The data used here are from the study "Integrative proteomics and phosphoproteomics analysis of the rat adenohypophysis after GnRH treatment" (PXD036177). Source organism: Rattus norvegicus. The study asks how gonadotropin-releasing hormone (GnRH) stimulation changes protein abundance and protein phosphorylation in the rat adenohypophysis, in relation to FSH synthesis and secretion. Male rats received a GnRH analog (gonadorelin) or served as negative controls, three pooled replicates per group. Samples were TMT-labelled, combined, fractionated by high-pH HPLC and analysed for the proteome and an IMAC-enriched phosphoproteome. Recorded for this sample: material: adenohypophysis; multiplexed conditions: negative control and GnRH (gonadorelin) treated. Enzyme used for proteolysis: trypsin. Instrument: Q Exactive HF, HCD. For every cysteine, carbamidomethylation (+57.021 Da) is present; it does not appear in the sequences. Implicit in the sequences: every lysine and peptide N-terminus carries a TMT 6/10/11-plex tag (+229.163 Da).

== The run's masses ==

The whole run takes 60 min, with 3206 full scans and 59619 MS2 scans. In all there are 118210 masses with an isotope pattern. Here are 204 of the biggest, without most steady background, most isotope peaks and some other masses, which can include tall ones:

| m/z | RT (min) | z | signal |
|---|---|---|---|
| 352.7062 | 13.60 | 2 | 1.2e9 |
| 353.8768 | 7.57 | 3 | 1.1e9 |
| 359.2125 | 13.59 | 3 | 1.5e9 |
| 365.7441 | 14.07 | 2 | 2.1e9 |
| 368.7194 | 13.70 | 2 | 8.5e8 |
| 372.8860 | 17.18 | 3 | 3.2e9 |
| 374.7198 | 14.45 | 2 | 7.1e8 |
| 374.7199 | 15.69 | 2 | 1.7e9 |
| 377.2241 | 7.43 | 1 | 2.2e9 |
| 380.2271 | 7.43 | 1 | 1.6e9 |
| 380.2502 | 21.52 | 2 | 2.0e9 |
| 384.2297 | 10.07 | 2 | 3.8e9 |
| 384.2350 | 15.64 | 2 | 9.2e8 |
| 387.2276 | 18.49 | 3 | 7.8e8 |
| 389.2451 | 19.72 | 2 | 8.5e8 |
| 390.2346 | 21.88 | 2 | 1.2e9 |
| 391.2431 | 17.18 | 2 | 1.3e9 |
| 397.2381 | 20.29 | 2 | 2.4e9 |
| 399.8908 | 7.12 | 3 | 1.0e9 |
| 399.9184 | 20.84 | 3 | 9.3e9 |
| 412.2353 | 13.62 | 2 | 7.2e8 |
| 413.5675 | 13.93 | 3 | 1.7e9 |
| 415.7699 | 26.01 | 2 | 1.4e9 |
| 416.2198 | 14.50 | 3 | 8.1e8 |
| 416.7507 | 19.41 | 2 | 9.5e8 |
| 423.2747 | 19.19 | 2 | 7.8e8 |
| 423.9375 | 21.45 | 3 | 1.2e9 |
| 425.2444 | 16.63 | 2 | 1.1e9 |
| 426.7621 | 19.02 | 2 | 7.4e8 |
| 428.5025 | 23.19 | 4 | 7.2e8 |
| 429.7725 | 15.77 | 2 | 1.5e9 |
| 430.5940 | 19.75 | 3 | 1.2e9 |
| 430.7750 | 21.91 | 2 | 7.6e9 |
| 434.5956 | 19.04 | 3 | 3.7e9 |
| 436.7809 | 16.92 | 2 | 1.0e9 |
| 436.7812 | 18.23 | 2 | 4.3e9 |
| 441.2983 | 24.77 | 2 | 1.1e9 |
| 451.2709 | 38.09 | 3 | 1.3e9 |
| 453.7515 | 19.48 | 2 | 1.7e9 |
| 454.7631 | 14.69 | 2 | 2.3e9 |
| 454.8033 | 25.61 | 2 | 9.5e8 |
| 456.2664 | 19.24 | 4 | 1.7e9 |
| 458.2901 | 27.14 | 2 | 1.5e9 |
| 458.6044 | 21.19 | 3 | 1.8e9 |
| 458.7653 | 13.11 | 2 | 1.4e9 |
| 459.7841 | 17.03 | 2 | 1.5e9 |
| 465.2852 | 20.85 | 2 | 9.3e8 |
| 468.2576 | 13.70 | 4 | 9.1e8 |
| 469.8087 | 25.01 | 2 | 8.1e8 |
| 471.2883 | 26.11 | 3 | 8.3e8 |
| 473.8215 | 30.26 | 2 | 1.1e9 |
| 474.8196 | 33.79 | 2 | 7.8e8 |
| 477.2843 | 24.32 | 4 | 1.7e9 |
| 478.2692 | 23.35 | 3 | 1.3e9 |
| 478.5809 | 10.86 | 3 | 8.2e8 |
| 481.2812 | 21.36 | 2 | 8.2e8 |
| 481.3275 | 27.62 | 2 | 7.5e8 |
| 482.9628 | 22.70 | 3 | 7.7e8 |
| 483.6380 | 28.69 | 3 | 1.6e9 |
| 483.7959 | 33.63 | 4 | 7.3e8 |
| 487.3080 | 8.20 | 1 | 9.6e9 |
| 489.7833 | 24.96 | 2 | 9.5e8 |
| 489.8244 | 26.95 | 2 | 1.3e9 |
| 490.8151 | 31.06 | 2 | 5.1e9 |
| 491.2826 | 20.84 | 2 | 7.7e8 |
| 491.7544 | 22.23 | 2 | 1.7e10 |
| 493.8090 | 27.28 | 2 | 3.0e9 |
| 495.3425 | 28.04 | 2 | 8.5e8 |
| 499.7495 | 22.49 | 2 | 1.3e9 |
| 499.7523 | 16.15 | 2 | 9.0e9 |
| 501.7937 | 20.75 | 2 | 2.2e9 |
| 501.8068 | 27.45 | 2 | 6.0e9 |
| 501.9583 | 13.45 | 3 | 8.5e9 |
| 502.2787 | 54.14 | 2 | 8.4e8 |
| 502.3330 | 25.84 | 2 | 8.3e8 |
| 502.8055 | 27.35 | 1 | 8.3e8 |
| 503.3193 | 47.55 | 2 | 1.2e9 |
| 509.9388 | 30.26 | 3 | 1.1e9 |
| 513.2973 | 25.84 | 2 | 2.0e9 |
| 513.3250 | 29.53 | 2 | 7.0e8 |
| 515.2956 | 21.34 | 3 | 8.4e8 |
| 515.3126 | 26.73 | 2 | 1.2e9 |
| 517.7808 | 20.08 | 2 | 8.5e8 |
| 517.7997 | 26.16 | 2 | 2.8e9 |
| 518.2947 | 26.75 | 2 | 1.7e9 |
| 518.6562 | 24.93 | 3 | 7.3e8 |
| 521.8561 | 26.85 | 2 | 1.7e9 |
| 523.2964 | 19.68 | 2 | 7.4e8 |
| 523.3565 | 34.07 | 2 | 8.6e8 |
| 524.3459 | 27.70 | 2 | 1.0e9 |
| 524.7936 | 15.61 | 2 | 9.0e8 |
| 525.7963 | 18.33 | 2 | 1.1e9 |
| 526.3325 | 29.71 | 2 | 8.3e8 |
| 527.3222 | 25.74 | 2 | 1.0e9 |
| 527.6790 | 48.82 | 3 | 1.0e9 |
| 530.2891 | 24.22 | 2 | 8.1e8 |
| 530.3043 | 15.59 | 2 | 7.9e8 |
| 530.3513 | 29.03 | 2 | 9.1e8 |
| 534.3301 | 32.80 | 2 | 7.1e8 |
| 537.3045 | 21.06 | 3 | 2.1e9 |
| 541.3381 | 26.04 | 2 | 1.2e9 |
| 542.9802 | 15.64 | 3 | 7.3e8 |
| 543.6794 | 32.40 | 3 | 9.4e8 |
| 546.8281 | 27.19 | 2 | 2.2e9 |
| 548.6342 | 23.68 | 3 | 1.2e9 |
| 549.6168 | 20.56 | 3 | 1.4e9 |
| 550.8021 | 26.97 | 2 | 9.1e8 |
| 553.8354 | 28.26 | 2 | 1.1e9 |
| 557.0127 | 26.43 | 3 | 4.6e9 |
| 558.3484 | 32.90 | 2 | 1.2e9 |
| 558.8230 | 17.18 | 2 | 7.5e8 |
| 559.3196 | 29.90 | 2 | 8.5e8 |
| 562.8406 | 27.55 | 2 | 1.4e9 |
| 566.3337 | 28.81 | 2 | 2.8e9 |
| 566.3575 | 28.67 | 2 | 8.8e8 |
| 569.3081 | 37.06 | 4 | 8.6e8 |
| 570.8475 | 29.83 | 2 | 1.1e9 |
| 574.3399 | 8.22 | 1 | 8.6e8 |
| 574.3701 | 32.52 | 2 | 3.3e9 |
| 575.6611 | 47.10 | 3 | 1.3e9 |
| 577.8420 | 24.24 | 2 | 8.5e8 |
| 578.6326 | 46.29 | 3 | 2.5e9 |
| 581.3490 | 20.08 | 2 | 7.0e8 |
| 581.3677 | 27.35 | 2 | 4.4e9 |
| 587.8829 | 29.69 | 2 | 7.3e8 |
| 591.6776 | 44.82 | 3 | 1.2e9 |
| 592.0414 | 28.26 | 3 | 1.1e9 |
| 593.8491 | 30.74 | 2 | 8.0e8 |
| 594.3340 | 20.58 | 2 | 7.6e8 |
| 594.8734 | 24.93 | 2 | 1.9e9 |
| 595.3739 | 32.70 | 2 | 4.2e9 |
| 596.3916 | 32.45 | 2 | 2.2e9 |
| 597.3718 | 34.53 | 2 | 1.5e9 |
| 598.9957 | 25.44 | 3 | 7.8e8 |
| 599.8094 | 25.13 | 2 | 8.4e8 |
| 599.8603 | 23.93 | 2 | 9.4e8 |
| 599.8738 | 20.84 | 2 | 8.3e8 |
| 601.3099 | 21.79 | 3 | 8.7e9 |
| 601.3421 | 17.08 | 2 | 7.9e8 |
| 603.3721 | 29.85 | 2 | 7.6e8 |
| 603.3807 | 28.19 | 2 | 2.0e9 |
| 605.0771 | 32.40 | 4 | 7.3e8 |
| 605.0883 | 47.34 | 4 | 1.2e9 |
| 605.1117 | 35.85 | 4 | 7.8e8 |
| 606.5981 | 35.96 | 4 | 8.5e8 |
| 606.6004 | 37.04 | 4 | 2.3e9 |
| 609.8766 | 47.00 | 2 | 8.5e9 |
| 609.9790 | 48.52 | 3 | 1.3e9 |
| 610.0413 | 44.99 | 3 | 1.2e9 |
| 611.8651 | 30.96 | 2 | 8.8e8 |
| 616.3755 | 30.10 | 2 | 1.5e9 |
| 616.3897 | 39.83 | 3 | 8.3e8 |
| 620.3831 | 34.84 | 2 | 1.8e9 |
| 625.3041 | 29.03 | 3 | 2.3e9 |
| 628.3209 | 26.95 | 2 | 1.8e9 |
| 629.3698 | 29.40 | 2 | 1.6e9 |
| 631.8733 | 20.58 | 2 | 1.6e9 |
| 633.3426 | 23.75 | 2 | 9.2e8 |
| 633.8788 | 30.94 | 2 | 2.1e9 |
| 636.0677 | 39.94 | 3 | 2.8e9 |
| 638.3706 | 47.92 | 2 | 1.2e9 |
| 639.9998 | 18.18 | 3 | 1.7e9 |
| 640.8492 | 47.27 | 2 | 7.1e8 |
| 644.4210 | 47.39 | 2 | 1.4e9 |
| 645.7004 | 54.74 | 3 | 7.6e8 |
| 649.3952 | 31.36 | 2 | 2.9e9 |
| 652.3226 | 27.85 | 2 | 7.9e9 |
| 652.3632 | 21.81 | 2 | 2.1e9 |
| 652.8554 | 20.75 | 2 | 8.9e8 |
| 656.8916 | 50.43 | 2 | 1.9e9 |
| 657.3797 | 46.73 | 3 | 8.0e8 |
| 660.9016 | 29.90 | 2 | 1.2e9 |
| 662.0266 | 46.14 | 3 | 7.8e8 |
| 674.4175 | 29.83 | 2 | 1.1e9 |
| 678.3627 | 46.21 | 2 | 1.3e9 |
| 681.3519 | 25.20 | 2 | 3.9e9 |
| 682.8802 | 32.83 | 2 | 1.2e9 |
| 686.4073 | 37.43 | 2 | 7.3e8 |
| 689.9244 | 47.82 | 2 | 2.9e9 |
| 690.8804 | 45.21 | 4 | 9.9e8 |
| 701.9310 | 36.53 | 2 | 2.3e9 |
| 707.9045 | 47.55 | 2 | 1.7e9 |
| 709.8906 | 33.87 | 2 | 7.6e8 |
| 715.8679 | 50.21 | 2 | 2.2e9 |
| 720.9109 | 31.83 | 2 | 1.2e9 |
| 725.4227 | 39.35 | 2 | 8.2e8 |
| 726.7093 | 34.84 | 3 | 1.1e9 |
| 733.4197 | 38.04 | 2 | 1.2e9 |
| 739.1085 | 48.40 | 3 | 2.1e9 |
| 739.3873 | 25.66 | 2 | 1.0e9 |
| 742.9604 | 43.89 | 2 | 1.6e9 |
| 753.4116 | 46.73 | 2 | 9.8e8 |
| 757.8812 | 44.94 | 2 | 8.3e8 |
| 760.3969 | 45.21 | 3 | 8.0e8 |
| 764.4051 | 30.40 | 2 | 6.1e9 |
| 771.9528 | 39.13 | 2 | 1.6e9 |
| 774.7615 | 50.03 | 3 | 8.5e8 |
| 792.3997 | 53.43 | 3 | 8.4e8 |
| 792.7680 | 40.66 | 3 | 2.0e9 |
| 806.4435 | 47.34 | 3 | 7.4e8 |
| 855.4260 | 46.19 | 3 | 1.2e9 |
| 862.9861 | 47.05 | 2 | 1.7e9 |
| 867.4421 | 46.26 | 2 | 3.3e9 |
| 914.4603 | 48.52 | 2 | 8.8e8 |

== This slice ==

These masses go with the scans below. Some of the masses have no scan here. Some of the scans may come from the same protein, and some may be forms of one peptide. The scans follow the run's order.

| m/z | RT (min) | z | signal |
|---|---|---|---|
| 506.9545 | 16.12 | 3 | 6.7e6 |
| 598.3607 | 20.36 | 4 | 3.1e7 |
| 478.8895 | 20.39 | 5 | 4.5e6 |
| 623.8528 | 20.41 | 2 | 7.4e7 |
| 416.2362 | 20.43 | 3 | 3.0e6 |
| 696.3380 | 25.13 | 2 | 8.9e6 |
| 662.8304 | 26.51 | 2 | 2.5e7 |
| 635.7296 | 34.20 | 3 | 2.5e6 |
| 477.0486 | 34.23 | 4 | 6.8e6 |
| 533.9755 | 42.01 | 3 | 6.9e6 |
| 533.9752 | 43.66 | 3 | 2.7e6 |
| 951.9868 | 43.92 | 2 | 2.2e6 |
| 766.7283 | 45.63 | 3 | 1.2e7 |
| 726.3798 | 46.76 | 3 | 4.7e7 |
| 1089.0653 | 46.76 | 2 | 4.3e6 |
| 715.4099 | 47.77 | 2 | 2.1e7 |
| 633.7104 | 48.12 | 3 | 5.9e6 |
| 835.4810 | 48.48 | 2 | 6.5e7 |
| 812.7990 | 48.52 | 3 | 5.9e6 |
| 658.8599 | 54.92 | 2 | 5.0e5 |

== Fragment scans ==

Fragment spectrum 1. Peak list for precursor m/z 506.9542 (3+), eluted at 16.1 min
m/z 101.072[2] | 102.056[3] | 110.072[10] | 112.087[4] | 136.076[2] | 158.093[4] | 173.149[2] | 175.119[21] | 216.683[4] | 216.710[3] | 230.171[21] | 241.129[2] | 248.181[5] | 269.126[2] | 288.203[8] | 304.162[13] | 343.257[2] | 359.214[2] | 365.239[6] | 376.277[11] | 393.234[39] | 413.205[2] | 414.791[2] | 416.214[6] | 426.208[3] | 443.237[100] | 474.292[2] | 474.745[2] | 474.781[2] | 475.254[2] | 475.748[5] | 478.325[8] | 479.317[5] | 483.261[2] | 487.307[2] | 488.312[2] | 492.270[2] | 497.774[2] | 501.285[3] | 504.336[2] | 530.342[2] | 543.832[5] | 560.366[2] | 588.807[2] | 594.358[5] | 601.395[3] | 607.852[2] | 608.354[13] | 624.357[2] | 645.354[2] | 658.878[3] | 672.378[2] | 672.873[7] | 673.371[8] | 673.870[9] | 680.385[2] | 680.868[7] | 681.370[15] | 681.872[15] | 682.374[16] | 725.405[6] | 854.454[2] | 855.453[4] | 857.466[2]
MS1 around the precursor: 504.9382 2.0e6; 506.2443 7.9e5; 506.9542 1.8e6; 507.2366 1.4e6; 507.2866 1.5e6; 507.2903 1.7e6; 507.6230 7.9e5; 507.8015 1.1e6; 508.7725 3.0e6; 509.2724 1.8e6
Fragment ions: 175.119 [y1+ +R] | 304.162 [y2+ +E] | 588.807 [y7++] | 343.257 [b1+ +L] | 414.791 [b3++ +QK] | 479.317 [b4++ +E] | 543.832 [b5++ +E] | 608.354 [b6++ +E] | 672.873 [b7++ +E] | 158.093 [y1-NH3+] | 501.285 [precursor-NH3+++] | 101.072 [immonium Q] | 102.056 [immonium E] | 112.087 [immonium R-NH3] | 230.171 [tag ion] | 673.371 [b7++ iso1] | 673.870 [b7++ iso2]
First choice: LQKEEEER
ID confidence: fairly confident, 90%
Protein: Calcium-dependent secretion activator 1 (Cadps, Q62717)

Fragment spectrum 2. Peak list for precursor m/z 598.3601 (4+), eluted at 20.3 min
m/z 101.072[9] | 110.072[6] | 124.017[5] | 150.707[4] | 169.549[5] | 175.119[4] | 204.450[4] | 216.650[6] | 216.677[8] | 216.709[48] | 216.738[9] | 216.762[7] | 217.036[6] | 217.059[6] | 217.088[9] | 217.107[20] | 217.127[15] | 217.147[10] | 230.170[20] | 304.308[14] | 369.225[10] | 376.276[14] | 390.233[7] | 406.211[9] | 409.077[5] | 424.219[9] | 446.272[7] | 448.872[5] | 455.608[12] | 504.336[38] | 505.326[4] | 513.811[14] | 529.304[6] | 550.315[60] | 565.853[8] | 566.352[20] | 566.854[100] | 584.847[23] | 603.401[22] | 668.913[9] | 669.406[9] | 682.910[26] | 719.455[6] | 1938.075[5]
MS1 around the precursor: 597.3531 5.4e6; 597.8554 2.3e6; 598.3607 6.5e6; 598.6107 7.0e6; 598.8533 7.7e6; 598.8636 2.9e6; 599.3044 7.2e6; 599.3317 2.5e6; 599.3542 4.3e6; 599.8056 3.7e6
Fragment ions: 376.276 [y1+ +K] | 504.336 [y2+ +Q] | 603.401 [y3+ +V] | 513.811 [y7++] | 406.211 [b6++] | 584.847 [b7++ +K] | 390.233 [b7+++] | 682.910 [b9++ +PV] | 455.608 [b9+++] | 424.219 [internal-PPTQ] | 101.072 [immonium Q] | 110.072 [immonium H] | 230.170 [tag ion]
First choice: ATGQSHKPVPPTQVQK
ID confidence: fairly confident, 90%
Protein: Calcium-dependent secretion activator 1 (Cadps, Q62717)

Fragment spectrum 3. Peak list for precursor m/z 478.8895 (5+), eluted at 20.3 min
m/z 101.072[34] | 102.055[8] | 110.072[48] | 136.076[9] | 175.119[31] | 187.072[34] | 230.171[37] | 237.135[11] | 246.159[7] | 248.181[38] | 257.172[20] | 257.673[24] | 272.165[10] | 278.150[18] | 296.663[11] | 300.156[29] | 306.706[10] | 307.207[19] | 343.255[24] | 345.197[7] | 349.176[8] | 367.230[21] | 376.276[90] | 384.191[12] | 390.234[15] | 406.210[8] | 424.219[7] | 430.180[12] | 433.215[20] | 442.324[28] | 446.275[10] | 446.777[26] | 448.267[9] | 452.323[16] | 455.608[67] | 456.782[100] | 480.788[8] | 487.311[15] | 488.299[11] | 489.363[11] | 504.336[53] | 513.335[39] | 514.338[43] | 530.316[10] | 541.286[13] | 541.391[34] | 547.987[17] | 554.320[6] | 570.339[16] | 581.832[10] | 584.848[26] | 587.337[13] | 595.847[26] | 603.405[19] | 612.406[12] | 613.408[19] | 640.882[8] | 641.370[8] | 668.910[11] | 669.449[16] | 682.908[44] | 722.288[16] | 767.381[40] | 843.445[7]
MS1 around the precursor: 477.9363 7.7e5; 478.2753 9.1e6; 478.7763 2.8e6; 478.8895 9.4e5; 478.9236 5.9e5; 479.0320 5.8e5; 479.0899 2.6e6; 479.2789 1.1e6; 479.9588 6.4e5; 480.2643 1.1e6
Same neutral mass as scan 2, in a different charge state and at about the same time. Recurring here: scan 2's b7++, b7+++, b9++, b9+++, y1+, y2+ and y3+.
Fragment ions: 376.276 [y1+ +K] | 504.336 [y2+ +Q] | 603.405 [y3+ +V] | 587.337 [b4+] | 584.848 [b7++ +SHK] | 390.234 [b7+++] | 682.908 [b9++ +PV] | 455.608 [b9+++] | 487.311 [y2-NH3+] | 424.219 [internal-PPTQ] | 101.072 [immonium Q] | 110.072 [immonium H] | 230.171 [tag ion]
First choice: ATGQSHKPVPPTQVQK
ID confidence: fairly confident, 90%
Protein: Calcium-dependent secretion activator 1 (Cadps, Q62717)
Apparently also in the isolation window: IVVQPETQHR, 3+, precursor 479.28. Ions: 175.119 [y1+] | 442.324 [b2+] | 541.286 [y4+] | 541.391 [b3+] | 669.449 [b4+] | 767.381 [y6+]

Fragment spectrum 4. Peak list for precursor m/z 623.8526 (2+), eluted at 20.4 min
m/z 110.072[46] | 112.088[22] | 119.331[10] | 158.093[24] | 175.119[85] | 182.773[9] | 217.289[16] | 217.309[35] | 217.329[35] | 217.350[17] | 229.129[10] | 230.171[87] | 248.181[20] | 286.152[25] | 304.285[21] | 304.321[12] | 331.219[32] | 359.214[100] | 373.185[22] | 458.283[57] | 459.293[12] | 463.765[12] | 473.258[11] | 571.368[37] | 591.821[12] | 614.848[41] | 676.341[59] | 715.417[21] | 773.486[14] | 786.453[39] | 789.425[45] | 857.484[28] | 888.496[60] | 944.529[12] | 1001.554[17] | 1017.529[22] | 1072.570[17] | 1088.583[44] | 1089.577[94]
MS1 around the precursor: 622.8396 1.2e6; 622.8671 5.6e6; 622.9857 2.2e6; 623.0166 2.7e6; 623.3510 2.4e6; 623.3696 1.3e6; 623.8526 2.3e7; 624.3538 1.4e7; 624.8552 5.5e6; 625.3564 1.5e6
Fragment ions: 175.119 [y1+ +R] | 676.341 [y8+] | 789.425 [y9+ +L] | 888.496 [y10+ +V] | 359.214 [b1+ +E] | 458.283 [b2+ +V] | 571.368 [b3+ +L] | 715.417 [b5+ +GS] | 786.453 [b6+ +A] | 944.529 [b8+ +AS] | 1001.554 [b9+ +G] | 158.093 [y1-NH3+] | 229.129 [y2-NH3+] | 286.152 [y3-NH3+] | 373.185 [y4-NH3+] | 331.219 [a1+] | 614.848 [precursor-H2O++] | 112.088 [immonium R-NH3] | 230.171 [tag ion]
First choice: EVLGSAASGAR
ID confidence: confident, 99%
Protein: Calcium-dependent secretion activator 1 (Cadps, Q62717)

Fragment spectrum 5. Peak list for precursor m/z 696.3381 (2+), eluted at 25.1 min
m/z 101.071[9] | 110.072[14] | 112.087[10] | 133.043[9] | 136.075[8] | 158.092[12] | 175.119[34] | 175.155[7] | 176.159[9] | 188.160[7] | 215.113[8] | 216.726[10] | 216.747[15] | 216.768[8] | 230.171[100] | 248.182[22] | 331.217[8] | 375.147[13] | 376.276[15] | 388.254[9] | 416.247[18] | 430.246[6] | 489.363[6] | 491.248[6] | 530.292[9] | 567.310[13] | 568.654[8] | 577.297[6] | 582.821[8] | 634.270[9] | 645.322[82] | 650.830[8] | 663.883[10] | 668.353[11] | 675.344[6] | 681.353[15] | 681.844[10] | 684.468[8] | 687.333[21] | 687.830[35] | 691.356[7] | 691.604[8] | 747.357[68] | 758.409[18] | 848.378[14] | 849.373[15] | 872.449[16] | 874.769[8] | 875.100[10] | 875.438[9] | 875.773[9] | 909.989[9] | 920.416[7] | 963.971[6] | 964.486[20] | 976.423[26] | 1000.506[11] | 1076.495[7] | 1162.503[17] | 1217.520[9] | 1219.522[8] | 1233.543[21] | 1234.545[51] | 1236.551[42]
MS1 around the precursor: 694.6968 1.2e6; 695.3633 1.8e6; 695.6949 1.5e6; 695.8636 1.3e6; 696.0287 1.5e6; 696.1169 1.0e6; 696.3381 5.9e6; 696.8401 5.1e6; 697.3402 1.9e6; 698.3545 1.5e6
Fragment ions: 175.119 [y1+ +R] | 634.270 [y5+] | 747.357 [y6+ +I] | 976.423 [y8+ +ND] | 416.247 [b1+ +W] | 530.292 [b2+ +N] | 645.322 [b3+ +D] | 758.409 [b4+ +I] | 872.449 [b5+ +N] | 1000.506 [b6+ +Q] | 158.092 [y1-NH3+] | 215.113 [y2-NH3+] | 375.147 [y3-NH3+] | 388.254 [a1+] | 687.333 [precursor-H2O++] | 687.830 [precursor-NH3++] | 101.071 [immonium Q] | 112.087 [immonium R-NH3] | 133.043 [immonium C(cam)] | 230.171 [tag ion]
First choice: WNDINQCGR
ID confidence: confident, 99%
Protein: ERO1-like protein alpha (Ero1a, Q8R4A1)

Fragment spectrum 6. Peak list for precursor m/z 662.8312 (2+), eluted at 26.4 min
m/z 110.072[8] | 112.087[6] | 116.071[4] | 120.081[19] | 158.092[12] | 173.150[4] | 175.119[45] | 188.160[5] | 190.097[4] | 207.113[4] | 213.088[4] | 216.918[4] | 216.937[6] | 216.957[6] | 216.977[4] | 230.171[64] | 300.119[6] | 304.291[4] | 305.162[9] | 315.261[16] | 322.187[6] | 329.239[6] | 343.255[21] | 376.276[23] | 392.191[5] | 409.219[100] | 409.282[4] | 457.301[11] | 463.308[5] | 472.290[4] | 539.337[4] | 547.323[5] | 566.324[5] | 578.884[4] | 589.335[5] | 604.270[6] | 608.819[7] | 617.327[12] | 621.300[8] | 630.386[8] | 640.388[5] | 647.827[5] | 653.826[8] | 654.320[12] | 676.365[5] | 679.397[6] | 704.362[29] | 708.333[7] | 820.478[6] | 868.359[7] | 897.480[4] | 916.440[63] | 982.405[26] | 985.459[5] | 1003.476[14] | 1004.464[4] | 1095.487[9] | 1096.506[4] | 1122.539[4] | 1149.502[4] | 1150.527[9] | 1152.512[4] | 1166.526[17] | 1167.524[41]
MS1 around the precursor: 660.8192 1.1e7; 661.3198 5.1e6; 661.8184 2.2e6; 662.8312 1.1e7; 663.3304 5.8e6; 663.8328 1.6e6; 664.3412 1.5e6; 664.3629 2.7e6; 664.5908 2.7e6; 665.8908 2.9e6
Fragment ions: 175.119 [y1+ +R] | 322.187 [y2+ +F] | 409.219 [y3+ +S] | 621.300 [y5+ +PD] | 708.333 [y6+ +S] | 868.359 [y7+ +C] | 982.405 [y8+ +N] | 343.255 [b1+ +L] | 457.301 [b2+ +N] | 617.327 [b3+ +C] | 704.362 [b4+ +S] | 916.440 [b6+ +PD] | 1003.476 [b7+ +S] | 158.092 [y1-NH3+] | 305.162 [y2-NH3+] | 392.191 [y3-NH3+] | 604.270 [y5-NH3+] | 985.459 [b7-H2O+] | 315.261 [a1+] | 589.335 [a3+] | 676.365 [a4+] | 653.826 [precursor-H2O++] | 654.320 [precursor-NH3++] | 213.088 [internal-PD] | 300.119 [internal-SPD] | 112.087 [immonium R-NH3] | 120.081 [immonium F] | 230.171 [tag ion]
First choice: LNCSPDSFR
ID confidence: confident, 99%
Protein: SEC24 homolog B, COPII coat complex component (Sec24b, A0ABK0LR69)

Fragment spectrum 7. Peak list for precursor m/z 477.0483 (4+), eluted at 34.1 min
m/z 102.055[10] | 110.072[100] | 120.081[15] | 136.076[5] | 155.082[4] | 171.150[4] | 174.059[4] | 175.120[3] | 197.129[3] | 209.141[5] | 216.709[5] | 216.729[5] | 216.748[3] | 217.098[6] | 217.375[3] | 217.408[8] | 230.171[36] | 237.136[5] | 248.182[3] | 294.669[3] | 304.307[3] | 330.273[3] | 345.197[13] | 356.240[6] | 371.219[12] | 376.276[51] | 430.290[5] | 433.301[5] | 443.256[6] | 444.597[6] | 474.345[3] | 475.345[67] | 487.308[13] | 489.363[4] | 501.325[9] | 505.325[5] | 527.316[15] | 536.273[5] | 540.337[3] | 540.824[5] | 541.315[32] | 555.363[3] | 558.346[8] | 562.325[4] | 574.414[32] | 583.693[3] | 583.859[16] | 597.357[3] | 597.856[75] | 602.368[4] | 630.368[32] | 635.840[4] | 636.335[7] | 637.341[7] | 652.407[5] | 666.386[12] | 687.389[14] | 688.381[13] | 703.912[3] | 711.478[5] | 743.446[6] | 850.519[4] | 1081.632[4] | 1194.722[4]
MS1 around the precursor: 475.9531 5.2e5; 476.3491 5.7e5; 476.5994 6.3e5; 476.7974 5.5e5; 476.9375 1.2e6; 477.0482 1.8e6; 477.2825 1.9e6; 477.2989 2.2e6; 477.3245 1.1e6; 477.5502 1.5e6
Fragment ions: 376.276 [y1+ +K] | 475.345 [y2+ +V] | 574.414 [y3+ +V] | 711.478 [y4+ +H] | 356.240 [y4++] | 345.197 [b1+ +D] | 294.669 [b3++ +SR] | 443.256 [b6++ +PLS] | 1081.632 [b8+ +PV] | 541.315 [b8++] | 597.856 [b9++ +L] | 666.386 [b10++ +H] | 444.597 [b10+++] | 197.129 [internal-PV] | 209.141 [internal-HV-CO] | 237.136 [internal-HV] | 110.072 [immonium H] | 230.171 [tag ion]
First choice: DSRPLSPVLHVVK
ID confidence: confident, 99%
Protein: SEC24 homolog B, COPII coat complex component (Sec24b, A0ABK0LR69)

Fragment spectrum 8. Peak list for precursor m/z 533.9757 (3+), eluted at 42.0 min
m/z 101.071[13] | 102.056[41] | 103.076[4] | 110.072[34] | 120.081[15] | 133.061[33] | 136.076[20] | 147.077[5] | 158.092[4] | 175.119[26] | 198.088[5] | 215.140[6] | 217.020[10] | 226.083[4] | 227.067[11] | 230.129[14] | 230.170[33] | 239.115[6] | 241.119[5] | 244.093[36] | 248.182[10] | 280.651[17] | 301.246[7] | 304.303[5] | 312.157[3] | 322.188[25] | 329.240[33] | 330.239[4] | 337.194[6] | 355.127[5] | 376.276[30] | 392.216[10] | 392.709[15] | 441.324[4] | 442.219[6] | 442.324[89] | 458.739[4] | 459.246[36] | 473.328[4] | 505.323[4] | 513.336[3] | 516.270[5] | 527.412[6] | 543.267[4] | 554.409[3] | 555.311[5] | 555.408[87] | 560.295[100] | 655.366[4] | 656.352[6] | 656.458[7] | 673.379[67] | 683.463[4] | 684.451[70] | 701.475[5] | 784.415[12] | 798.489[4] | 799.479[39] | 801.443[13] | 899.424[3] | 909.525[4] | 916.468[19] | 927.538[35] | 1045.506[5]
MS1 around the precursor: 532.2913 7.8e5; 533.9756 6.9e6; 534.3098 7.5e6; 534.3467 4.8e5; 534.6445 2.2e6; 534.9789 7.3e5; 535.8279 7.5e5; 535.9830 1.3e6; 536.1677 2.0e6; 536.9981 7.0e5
Fragment ions: 175.119 [y1+ +R] | 322.188 [y2+ +F] | 459.246 [y3+ +H] | 230.129 [y3++] | 560.295 [y4+ +T] | 280.651 [y4++] | 673.379 [y5+ +I] | 337.194 [y5++] | 801.443 [y6+ +Q] | 916.468 [y7+ +N(+0.98)] | 458.739 [y7++] | 1045.506 [y8+ +E] | 329.240 [b1+ +V] | 442.324 [b2+ +L] | 555.408 [b3+ +L] | 684.451 [b4+ +E] | 799.479 [b5+ +N(+0.98)] | 927.538 [b6+ +Q] | 158.092 [y1-NH3+] | 442.219 [y3-NH3+] | 543.267 [y4-NH3+] | 655.366 [y5-H2O+] | 656.352 [y5-NH3+] | 784.415 [y6-NH3+] | 392.216 [y6-H2O++] | 392.709 [y6-NH3++] | 909.525 [b6-H2O+] | 301.246 [a1+] | 527.412 [a3+] | 656.458 [a4+] | 215.140 [internal-IT] | 239.115 [internal-TH] | 244.093 [internal-N(+0.98)Q] | 101.071 [immonium Q] | 102.056 [immonium E] | 110.072 [immonium H] | 120.081 [immonium F] | 230.170 [tag ion]
First choice: VLLEN(+0.98)QITHFR
ID confidence: confident, 99%
Protein: Calcium-dependent secretion activator 1 (Cadps, Q62717)

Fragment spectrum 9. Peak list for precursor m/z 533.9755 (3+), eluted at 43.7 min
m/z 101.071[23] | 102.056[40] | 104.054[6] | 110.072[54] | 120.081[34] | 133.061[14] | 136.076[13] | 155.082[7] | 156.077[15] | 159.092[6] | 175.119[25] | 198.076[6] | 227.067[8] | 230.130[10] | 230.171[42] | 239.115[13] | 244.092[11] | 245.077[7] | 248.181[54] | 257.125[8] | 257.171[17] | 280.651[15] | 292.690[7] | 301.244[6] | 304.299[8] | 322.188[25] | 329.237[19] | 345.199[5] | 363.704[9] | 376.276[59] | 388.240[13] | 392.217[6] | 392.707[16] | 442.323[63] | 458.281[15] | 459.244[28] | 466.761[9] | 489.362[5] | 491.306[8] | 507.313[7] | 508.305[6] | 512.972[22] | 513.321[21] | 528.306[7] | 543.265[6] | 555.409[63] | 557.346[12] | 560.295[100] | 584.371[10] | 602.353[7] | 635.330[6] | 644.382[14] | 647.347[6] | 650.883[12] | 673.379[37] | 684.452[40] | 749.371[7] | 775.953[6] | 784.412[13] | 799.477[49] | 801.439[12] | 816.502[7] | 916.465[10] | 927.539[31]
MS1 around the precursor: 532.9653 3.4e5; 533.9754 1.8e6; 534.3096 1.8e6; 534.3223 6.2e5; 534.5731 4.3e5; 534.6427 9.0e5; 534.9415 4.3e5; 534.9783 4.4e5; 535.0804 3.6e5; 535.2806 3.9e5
The same precursor as scan 8, but 2 min later. Shared peaks include scan 8's y2+, y3+, y3++, y4+, y4++, y5+, y6+ and y7+.
Fragment ions: 175.119 [y1+ +R] | 322.188 [y2+ +F] | 459.244 [y3+ +H] | 230.130 [y3++] | 560.295 [y4+ +T] | 280.651 [y4++] | 673.379 [y5+ +I] | 801.439 [y6+ +Q] | 916.465 [y7+ +N(+0.98)] | 329.237 [b1+ +V] | 442.323 [b2+ +L] | 555.409 [b3+ +L] | 684.452 [b4+ +E] | 799.477 [b5+ +N(+0.98)] | 927.539 [b6+ +Q] | 543.265 [y4-NH3+] | 784.412 [y6-NH3+] | 392.217 [y6-H2O++] | 392.707 [y6-NH3++] | 301.244 [a1+] | 227.067 [internal-EN(+0.98)-H2O] | 239.115 [internal-TH] | 244.092 [internal-N(+0.98)Q] | 245.077 [internal-EN(+0.98)] | 101.071 [immonium Q] | 102.056 [immonium E] | 110.072 [immonium H] | 120.081 [immonium F] | 230.171 [tag ion]
First choice: VLLEN(+0.98)QITHFR
ID confidence: confident, 99%
Protein: Calcium-dependent secretion activator 1 (Cadps, Q62717)

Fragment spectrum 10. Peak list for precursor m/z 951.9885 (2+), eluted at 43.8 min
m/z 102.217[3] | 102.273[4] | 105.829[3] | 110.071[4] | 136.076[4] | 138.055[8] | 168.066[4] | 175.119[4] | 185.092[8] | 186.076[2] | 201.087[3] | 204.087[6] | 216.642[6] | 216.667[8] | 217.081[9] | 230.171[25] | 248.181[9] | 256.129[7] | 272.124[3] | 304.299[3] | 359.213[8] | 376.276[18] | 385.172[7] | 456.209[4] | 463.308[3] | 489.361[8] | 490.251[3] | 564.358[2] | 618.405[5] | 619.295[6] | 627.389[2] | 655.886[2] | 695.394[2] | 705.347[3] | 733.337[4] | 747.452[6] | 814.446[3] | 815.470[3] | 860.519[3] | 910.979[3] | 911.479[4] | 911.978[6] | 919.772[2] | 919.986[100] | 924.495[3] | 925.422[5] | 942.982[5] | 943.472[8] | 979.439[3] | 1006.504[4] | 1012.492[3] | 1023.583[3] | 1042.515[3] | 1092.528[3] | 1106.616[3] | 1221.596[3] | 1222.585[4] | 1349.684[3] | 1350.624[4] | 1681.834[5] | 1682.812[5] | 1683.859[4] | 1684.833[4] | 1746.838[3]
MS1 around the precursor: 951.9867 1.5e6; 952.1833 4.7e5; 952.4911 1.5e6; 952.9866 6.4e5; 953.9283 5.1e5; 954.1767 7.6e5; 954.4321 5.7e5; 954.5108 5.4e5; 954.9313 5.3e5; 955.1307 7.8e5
Fragment ions: 376.276 [y1+ +K] | 489.361 [y2+ +L] | 618.405 [y3+ +E] | 747.452 [y4+ +E] | 860.519 [y5+ +I] | 1023.583 [y6+ +Y] | 359.213 [b1+ +E] | 490.251 [b2+ +M] | 619.295 [b3+ +E] | 733.337 [b4+ +N] | 979.439 [b6-CH4SO+] | 1092.528 [b7-CH4SO+] | 705.347 [a4+] | 919.986 [precursor-CH4SO++] | 942.982 [precursor-H2O++] | 943.472 [precursor-NH3++] | 136.076 [immonium Y] | 230.171 [tag ion]
First choice: EMENM(+15.99)YIEELK
ID confidence: confident, 99%
Protein: Calcium-dependent secretion activator 1 (Cadps, Q62717)

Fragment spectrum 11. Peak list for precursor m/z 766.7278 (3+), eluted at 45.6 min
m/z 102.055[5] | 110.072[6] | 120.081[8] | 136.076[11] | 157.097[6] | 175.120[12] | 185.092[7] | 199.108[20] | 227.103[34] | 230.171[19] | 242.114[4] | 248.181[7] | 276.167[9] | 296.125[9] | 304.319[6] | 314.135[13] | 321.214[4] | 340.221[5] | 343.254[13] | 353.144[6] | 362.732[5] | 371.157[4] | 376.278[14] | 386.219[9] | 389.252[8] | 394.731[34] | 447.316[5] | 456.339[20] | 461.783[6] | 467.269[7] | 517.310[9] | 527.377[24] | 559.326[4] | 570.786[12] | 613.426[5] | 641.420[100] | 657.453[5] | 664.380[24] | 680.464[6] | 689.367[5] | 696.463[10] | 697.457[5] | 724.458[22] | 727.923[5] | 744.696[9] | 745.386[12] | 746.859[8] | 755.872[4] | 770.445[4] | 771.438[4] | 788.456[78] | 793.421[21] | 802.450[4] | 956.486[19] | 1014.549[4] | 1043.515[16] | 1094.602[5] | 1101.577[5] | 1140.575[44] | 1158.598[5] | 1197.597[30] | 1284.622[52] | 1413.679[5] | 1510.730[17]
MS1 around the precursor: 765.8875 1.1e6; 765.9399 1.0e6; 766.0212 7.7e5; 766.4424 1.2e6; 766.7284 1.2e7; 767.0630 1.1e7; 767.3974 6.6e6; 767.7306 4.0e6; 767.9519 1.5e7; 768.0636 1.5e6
Fragment ions: 175.120 [y1+ +R] | 276.167 [y2+ +T] | 389.252 [y3+ +L] | 517.310 [y4+ +Q] | 664.380 [y5+ +F] | 793.421 [y6+ +E] | 956.486 [y7+ +Y] | 1043.515 [y8+ +S] | 1140.575 [y9+ +P] | 570.786 [y9++] | 1197.597 [y10+ +G] | 1284.622 [y11+ +S] | 1413.679 [y12+ +E] | 1510.730 [y13+ +P] | 755.872 [y13++] | 343.254 [b1+ +L] | 456.339 [b2+ +I] | 527.377 [b3+ +A] | 641.420 [b4+ +N] | 788.456 [b5+ +M(+15.99)] | 1014.549 [b7+ +PE] | 1101.577 [b8+ +S] | 1158.598 [b9+ +G] | 746.859 [y13-H2O++] | 724.458 [b5-CH4SO+] | 770.445 [b5-H2O+] | 771.438 [b5-NH3+] | 1094.602 [b9-CH4SO+] | 613.426 [a4+] | 157.097 [internal-PS-CO] | 185.092 [internal-PS] | 199.108 [internal-PE-CO] | 227.103 [internal-PE] | 242.114 [internal-SGP] | 296.125 [internal-PES-H2O] | 314.135 [internal-PES] | 371.157 [internal-PESG] | 102.055 [immonium E] | 120.081 [immonium F] | 136.076 [immonium Y] | 230.171 [tag ion]
First choice: LIANM(+15.99)PESGPSYEFQLTR
ID confidence: confident, 99%
Protein: ERO1-like protein alpha (Ero1a, Q8R4A1)

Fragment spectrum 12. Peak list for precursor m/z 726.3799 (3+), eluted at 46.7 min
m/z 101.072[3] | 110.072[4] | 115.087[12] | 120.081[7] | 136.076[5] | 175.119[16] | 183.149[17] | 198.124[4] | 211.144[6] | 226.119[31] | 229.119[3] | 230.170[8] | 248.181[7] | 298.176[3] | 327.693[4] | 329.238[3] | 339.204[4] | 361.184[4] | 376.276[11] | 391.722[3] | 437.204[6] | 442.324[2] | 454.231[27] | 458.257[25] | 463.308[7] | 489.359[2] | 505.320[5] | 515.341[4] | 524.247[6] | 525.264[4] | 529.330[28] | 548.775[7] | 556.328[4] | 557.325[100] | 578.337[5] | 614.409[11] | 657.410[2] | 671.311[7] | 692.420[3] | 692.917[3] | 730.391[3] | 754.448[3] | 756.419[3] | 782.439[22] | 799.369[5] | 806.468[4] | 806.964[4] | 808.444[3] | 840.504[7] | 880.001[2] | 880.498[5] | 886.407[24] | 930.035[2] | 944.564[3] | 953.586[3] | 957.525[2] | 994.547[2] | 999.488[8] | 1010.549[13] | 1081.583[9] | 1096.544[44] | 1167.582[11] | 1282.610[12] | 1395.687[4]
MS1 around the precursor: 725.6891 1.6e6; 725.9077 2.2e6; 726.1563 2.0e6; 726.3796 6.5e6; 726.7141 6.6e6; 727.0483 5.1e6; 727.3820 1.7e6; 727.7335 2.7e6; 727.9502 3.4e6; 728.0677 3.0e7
Fragment ions: 175.119 [y1+ +R] | 361.184 [y3+ +AD] | 524.247 [y4+ +Y] | 671.311 [y5+ +F] | 799.369 [y6+ +Q] | 886.407 [y7+ +S] | 999.488 [y8+ +I] | 1096.544 [y9+ +P] | 548.775 [y9++] | 1167.582 [y10+ +A] | 1282.610 [y11+ +D] | 1395.687 [y12+ +L] | 458.257 [b3+ +GGN] | 557.325 [b4+ +V] | 782.439 [b6+ +PQ] | 1010.549 [b8+ +LD] | 1081.583 [b9+ +A] | 529.330 [a4+] | 183.149 [internal-PI-CO] | 198.124 [internal-PQ-CO] | 211.144 [internal-PI] | 226.119 [internal-PQ] | 229.119 [internal-LD] | 298.176 [internal-PIS] | 339.204 [internal-PQL] | 454.231 [internal-PQLD] | 525.264 [internal-PQLDA] | 101.072 [immonium Q] | 120.081 [immonium F] | 136.076 [immonium Y] | 230.170 [tag ion]
First choice: GGNVPQLDAPISQFYADR
ID confidence: confident, 99%
Protein: a variant or close relative of Calcium-dependent secretion activator 1 (Cadps, Q62717)

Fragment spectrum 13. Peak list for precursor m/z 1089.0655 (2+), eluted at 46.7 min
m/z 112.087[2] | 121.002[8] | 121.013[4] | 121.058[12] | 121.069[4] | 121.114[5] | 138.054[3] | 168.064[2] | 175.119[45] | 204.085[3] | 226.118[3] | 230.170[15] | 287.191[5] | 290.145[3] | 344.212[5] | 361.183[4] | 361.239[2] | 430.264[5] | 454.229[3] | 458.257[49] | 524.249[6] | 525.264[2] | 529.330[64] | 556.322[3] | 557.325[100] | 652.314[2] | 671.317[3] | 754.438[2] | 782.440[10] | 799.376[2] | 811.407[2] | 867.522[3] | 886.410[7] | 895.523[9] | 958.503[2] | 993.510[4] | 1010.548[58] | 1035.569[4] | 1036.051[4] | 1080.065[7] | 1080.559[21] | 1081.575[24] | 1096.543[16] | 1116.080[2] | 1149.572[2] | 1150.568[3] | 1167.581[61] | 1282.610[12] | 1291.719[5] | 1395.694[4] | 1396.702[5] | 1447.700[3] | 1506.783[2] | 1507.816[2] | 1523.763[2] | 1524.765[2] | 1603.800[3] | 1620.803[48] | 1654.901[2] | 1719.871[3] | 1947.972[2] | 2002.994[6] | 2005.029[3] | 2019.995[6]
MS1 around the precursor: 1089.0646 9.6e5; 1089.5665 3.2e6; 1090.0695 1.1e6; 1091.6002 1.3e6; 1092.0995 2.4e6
Same neutral mass as scan 12, in a different charge state and at about the same time. The peaks in common include that scan's y4+, y5+, y6+, y7+, y9+, y10+, y11+ and y12+.
Fragment ions: 175.119 [y1+ +R] | 290.145 [y2+ +D] | 361.183 [y3+ +A] | 524.249 [y4+ +Y] | 671.317 [y5+ +F] | 799.376 [y6+ +Q] | 886.410 [y7+ +S] | 1096.543 [y9+ +PI] | 1167.581 [y10+ +A] | 1282.610 [y11+ +D] | 1395.694 [y12+ +L] | 1523.763 [y13+ +Q] | 1620.803 [y14+ +P] | 1719.871 [y15+ +V] | 287.191 [b1+ +G] | 344.212 [b2+ +G] | 458.257 [b3+ +N] | 557.325 [b4+ +V] | 782.440 [b6+ +PQ] | 895.523 [b7+ +L] | 1010.548 [b8+ +D] | 1081.575 [b9+ +A] | 1291.719 [b11+ +PI] | 2002.994 [b17+] | 1149.572 [y10-H2O+] | 1150.568 [y10-NH3+] | 993.510 [b8-NH3+] | 430.264 [a3+] | 529.330 [a4+] | 754.438 [a6+] | 867.522 [a7+] | 1080.065 [precursor-H2O++] | 1080.559 [precursor-NH3++] | 226.118 [internal-PQ] | 454.229 [internal-PQLD] | 525.264 [internal-PQLDA] | 112.087 [immonium R-NH3] | 230.170 [tag ion] | 1396.702 [y12+ iso1] | 1524.765 [y13+ iso1]
First choice: GGNVPQLDAPISQFYADR
ID confidence: confident, 99%
Protein: a variant or close relative of Calcium-dependent secretion activator 1 (Cadps, Q62717)

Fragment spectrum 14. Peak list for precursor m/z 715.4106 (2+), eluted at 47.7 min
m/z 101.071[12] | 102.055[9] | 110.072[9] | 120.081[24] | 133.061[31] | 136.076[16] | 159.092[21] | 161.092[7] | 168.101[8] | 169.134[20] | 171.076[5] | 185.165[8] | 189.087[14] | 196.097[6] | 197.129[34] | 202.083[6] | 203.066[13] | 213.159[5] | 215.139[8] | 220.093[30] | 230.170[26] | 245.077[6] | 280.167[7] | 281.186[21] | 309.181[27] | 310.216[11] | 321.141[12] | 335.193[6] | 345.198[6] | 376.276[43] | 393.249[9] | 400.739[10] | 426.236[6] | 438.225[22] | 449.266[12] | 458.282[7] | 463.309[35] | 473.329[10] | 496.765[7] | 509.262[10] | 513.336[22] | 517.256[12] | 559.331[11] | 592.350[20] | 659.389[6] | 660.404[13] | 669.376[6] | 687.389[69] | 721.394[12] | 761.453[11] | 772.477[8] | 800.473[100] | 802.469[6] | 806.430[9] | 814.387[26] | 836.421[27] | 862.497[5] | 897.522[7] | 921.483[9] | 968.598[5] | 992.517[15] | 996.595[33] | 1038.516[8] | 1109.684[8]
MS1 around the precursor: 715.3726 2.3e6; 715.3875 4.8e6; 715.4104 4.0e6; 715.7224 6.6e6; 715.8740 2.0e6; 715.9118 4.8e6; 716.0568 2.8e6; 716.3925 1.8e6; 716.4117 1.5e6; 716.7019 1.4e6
Fragment ions: 133.061 [y1+ +N] | 220.093 [y2+ +S] | 321.141 [y3+ +T] | 345.198 [b1+ +D] | 458.282 [b2+ +L] | 559.331 [b3+ +T] | 687.389 [b4+ +Q] | 800.473 [b5+ +L] | 897.522 [b6+ +P] | 996.595 [b7+ +V] | 1109.684 [b8+ +I] | 202.083 [y2-H2O+] | 203.066 [y2-NH3+] | 669.376 [b4-H2O+] | 772.477 [a5+] | 968.598 [a7+] | 101.071 [immonium Q] | 230.170 [tag ion]
First choice: DLTQLPVITSN
ID confidence: confident, 99%
Protein: SEC24 homolog B, COPII coat complex component (Sec24b, A0ABK0LR69)

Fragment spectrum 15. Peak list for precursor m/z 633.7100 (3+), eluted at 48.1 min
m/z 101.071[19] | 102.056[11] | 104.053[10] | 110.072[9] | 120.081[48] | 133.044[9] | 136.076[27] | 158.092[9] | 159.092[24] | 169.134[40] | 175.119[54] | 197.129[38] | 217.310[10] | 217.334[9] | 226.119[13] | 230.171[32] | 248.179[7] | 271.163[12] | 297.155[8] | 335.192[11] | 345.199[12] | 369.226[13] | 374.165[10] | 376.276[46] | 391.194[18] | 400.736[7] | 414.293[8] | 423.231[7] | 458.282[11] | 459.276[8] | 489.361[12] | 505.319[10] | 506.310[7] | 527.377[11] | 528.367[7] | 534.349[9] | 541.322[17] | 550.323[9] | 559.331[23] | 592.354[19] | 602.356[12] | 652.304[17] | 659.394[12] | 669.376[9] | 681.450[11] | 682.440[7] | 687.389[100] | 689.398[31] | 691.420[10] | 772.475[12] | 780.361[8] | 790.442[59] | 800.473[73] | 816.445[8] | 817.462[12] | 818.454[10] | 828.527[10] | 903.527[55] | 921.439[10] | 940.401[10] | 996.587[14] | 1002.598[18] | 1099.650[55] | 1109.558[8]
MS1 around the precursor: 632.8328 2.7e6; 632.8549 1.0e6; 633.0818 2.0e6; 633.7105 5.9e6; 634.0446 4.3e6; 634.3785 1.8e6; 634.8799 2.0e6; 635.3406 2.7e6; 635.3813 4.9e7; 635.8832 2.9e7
Relative to scan 14, the neutral mass is about 469.30 Da heavier. Recurring here: scan 14's b1+, b2+, b3+, b4+, b5+ and b7+. Moved by the same mass: that scan's y2+ to 689.398 (y6+ here), y3+ to 790.442 (y7+ here).
Fragment ions: 175.119 [y1+ +R] | 689.398 [y6+] | 790.442 [y7+ +T] | 903.527 [y8+ +I] | 1002.598 [y9+ +V] | 1099.650 [y10+ +P] | 550.323 [y10++] | 345.199 [b1+ +D] | 458.282 [b2+ +L] | 559.331 [b3+ +T] | 687.389 [b4+ +Q] | 800.473 [b5+ +L] | 996.587 [b7+ +PV] | 158.092 [y1-NH3+] | 541.322 [b3-H2O+] | 669.376 [b4-H2O+] | 659.394 [a4+] | 772.475 [a5+] | 169.134 [internal-PV-CO] | 197.129 [internal-PV] | 101.071 [immonium Q] | 230.171 [tag ion]
First choice: DLTQLPVITSNTIVR
ID confidence: confident, 99%
Protein: SEC24 homolog B, COPII coat complex component (Sec24b, A0ABK0LR69)

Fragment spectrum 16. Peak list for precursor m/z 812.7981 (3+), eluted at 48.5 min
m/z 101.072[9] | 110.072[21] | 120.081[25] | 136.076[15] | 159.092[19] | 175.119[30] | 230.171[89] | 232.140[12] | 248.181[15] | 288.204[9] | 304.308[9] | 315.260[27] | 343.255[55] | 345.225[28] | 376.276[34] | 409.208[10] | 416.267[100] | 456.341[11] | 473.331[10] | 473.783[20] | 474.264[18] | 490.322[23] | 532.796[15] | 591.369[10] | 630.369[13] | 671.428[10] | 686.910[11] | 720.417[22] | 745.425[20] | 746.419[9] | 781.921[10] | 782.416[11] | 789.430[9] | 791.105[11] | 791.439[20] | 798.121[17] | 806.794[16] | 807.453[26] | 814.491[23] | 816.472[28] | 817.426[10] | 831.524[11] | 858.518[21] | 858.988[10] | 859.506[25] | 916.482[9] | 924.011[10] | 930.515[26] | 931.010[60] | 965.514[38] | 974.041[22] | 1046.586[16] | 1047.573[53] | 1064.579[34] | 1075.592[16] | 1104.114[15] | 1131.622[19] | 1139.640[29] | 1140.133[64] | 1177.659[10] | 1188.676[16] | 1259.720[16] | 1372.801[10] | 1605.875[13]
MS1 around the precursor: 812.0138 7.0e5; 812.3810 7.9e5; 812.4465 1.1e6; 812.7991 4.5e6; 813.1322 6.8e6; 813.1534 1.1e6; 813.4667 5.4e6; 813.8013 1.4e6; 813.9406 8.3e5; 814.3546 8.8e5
Fragment ions: 175.119 [y1+ +R] | 232.140 [y2+ +G] | 345.225 [y3+ +L] | 474.264 [y4+ +E] | 831.524 [y5+ +K] | 416.267 [y5++] | 473.783 [y6++ +D] | 1075.592 [y7+ +E] | 1188.676 [y8+ +L] | 1259.720 [y9+ +A] | 630.369 [y9++] | 1372.801 [y10+ +L] | 686.910 [y10++] | 858.988 [y14++] | 974.041 [y16++ +TE] | 1047.573 [y17++ +F] | 343.255 [b1+ +L] | 490.322 [b2+ +F] | 591.369 [b3+ +T] | 720.417 [b4+ +E] | 807.453 [b5+ +S] | 965.514 [b7+ +TG] | 1064.579 [b8+ +V] | 1177.659 [b9+ +L] | 1605.875 [b13+] | 1046.586 [b15++ +KE] | 1131.622 [b17++ +LG] | 814.491 [y5-NH3+] | 789.430 [b5-H2O+] | 315.260 [a1+] | 806.794 [precursor-H2O+++] | 120.081 [immonium F] | 230.171 [tag ion]
First choice: LFTESTGVLALEDKELGR
ID confidence: confident, 99%
Protein: Calcium-dependent secretion activator 1 (Cadps, Q62717)

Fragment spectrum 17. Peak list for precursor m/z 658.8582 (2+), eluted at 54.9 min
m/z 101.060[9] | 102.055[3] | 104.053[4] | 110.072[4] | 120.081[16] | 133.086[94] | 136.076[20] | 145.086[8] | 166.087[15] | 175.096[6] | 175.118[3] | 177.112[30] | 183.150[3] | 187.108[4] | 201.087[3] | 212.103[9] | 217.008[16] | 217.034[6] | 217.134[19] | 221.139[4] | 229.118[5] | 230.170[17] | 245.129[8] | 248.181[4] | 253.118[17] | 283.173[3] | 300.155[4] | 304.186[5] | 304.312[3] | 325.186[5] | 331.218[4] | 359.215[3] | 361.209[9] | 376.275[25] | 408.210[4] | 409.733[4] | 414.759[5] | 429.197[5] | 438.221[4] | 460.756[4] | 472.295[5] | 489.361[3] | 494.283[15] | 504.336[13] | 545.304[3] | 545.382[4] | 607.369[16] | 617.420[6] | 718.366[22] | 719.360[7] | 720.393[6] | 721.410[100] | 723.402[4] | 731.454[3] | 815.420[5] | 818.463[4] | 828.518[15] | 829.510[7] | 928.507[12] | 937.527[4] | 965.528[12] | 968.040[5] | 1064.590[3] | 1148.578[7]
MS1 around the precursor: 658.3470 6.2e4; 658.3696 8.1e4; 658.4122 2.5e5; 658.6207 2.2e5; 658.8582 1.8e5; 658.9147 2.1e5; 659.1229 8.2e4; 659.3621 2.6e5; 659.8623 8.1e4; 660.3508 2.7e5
Fragment ions: 166.087 [y1+ +F] | 253.118 [y2+ +S] | 331.218 [b1+ +T] | 494.283 [b2+ +Y] | 607.369 [b3+ +I] | 721.410 [b4+ +N] | 818.463 [b5+ +P] | 965.528 [b6+ +F] | 1064.590 [b7+ +V] | 325.186 [internal-INP] | 120.081 [immonium F] | 136.076 [immonium Y] | 230.170 [tag ion]
First choice: TYINPFVSF
ID confidence: confident, 99%
Protein: SEC24 homolog B, COPII coat complex component (Sec24b, A0ABK0LR69)

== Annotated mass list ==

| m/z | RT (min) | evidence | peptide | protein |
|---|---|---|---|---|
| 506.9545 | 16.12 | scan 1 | LQKEEEER | Cadps |
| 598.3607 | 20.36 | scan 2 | ATGQSHKPVPPTQVQK | Cadps |
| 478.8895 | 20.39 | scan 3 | ATGQSHKPVPPTQVQK | Cadps |
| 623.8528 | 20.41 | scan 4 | EVLGSAASGAR | Cadps |
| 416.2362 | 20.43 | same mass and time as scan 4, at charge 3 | EVLGSAASGAR | Cadps |
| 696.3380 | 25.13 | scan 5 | WNDINQCGR | Ero1a |
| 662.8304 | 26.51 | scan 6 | LNCSPDSFR | Sec24b |
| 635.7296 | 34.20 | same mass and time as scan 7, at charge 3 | DSRPLSPVLHVVK | Sec24b |
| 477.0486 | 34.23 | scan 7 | DSRPLSPVLHVVK | Sec24b |
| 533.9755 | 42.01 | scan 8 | VLLEN(+0.98)QITHFR | Cadps |
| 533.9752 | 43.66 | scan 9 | VLLEN(+0.98)QITHFR | Cadps |
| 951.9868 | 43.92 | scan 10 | EMENM(+15.99)YIEELK | Cadps |
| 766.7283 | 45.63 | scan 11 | LIANM(+15.99)PESGPSYEFQLTR | Ero1a |
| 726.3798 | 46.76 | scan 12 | GGNVPQLDAPISQFYADR | a variant or close relative of Cadps |
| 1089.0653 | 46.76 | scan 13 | GGNVPQLDAPISQFYADR | a variant or close relative of Cadps |
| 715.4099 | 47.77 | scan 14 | DLTQLPVITSN | Sec24b |
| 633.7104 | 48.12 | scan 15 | DLTQLPVITSNTIVR | Sec24b |
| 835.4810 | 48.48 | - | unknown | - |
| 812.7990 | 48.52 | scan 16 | LFTESTGVLALEDKELGR | Cadps |
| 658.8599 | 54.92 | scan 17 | TYINPFVSF | Sec24b |

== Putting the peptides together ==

- Scans 1, 2, 3, 4, 8, 9, 10, 12, 13 and 16: 7 peptides of Calcium-dependent secretion activator 1 (Cadps, Q62717) or of its close relatives.
- Scans 5 and 11: 2 peptides of ERO1-like protein alpha (Ero1a, Q8R4A1). These scans cover residues 88-96 and 416-433 of its 464 residues.
- Scans 6, 7, 14, 15 and 17: 5 peptides of SEC24 homolog B, COPII coat complex component (Sec24b, A0ABK0LR69). These scans cover residues 569-577, 606-620, 626-634 and 1235-1247 of its 1284 residues.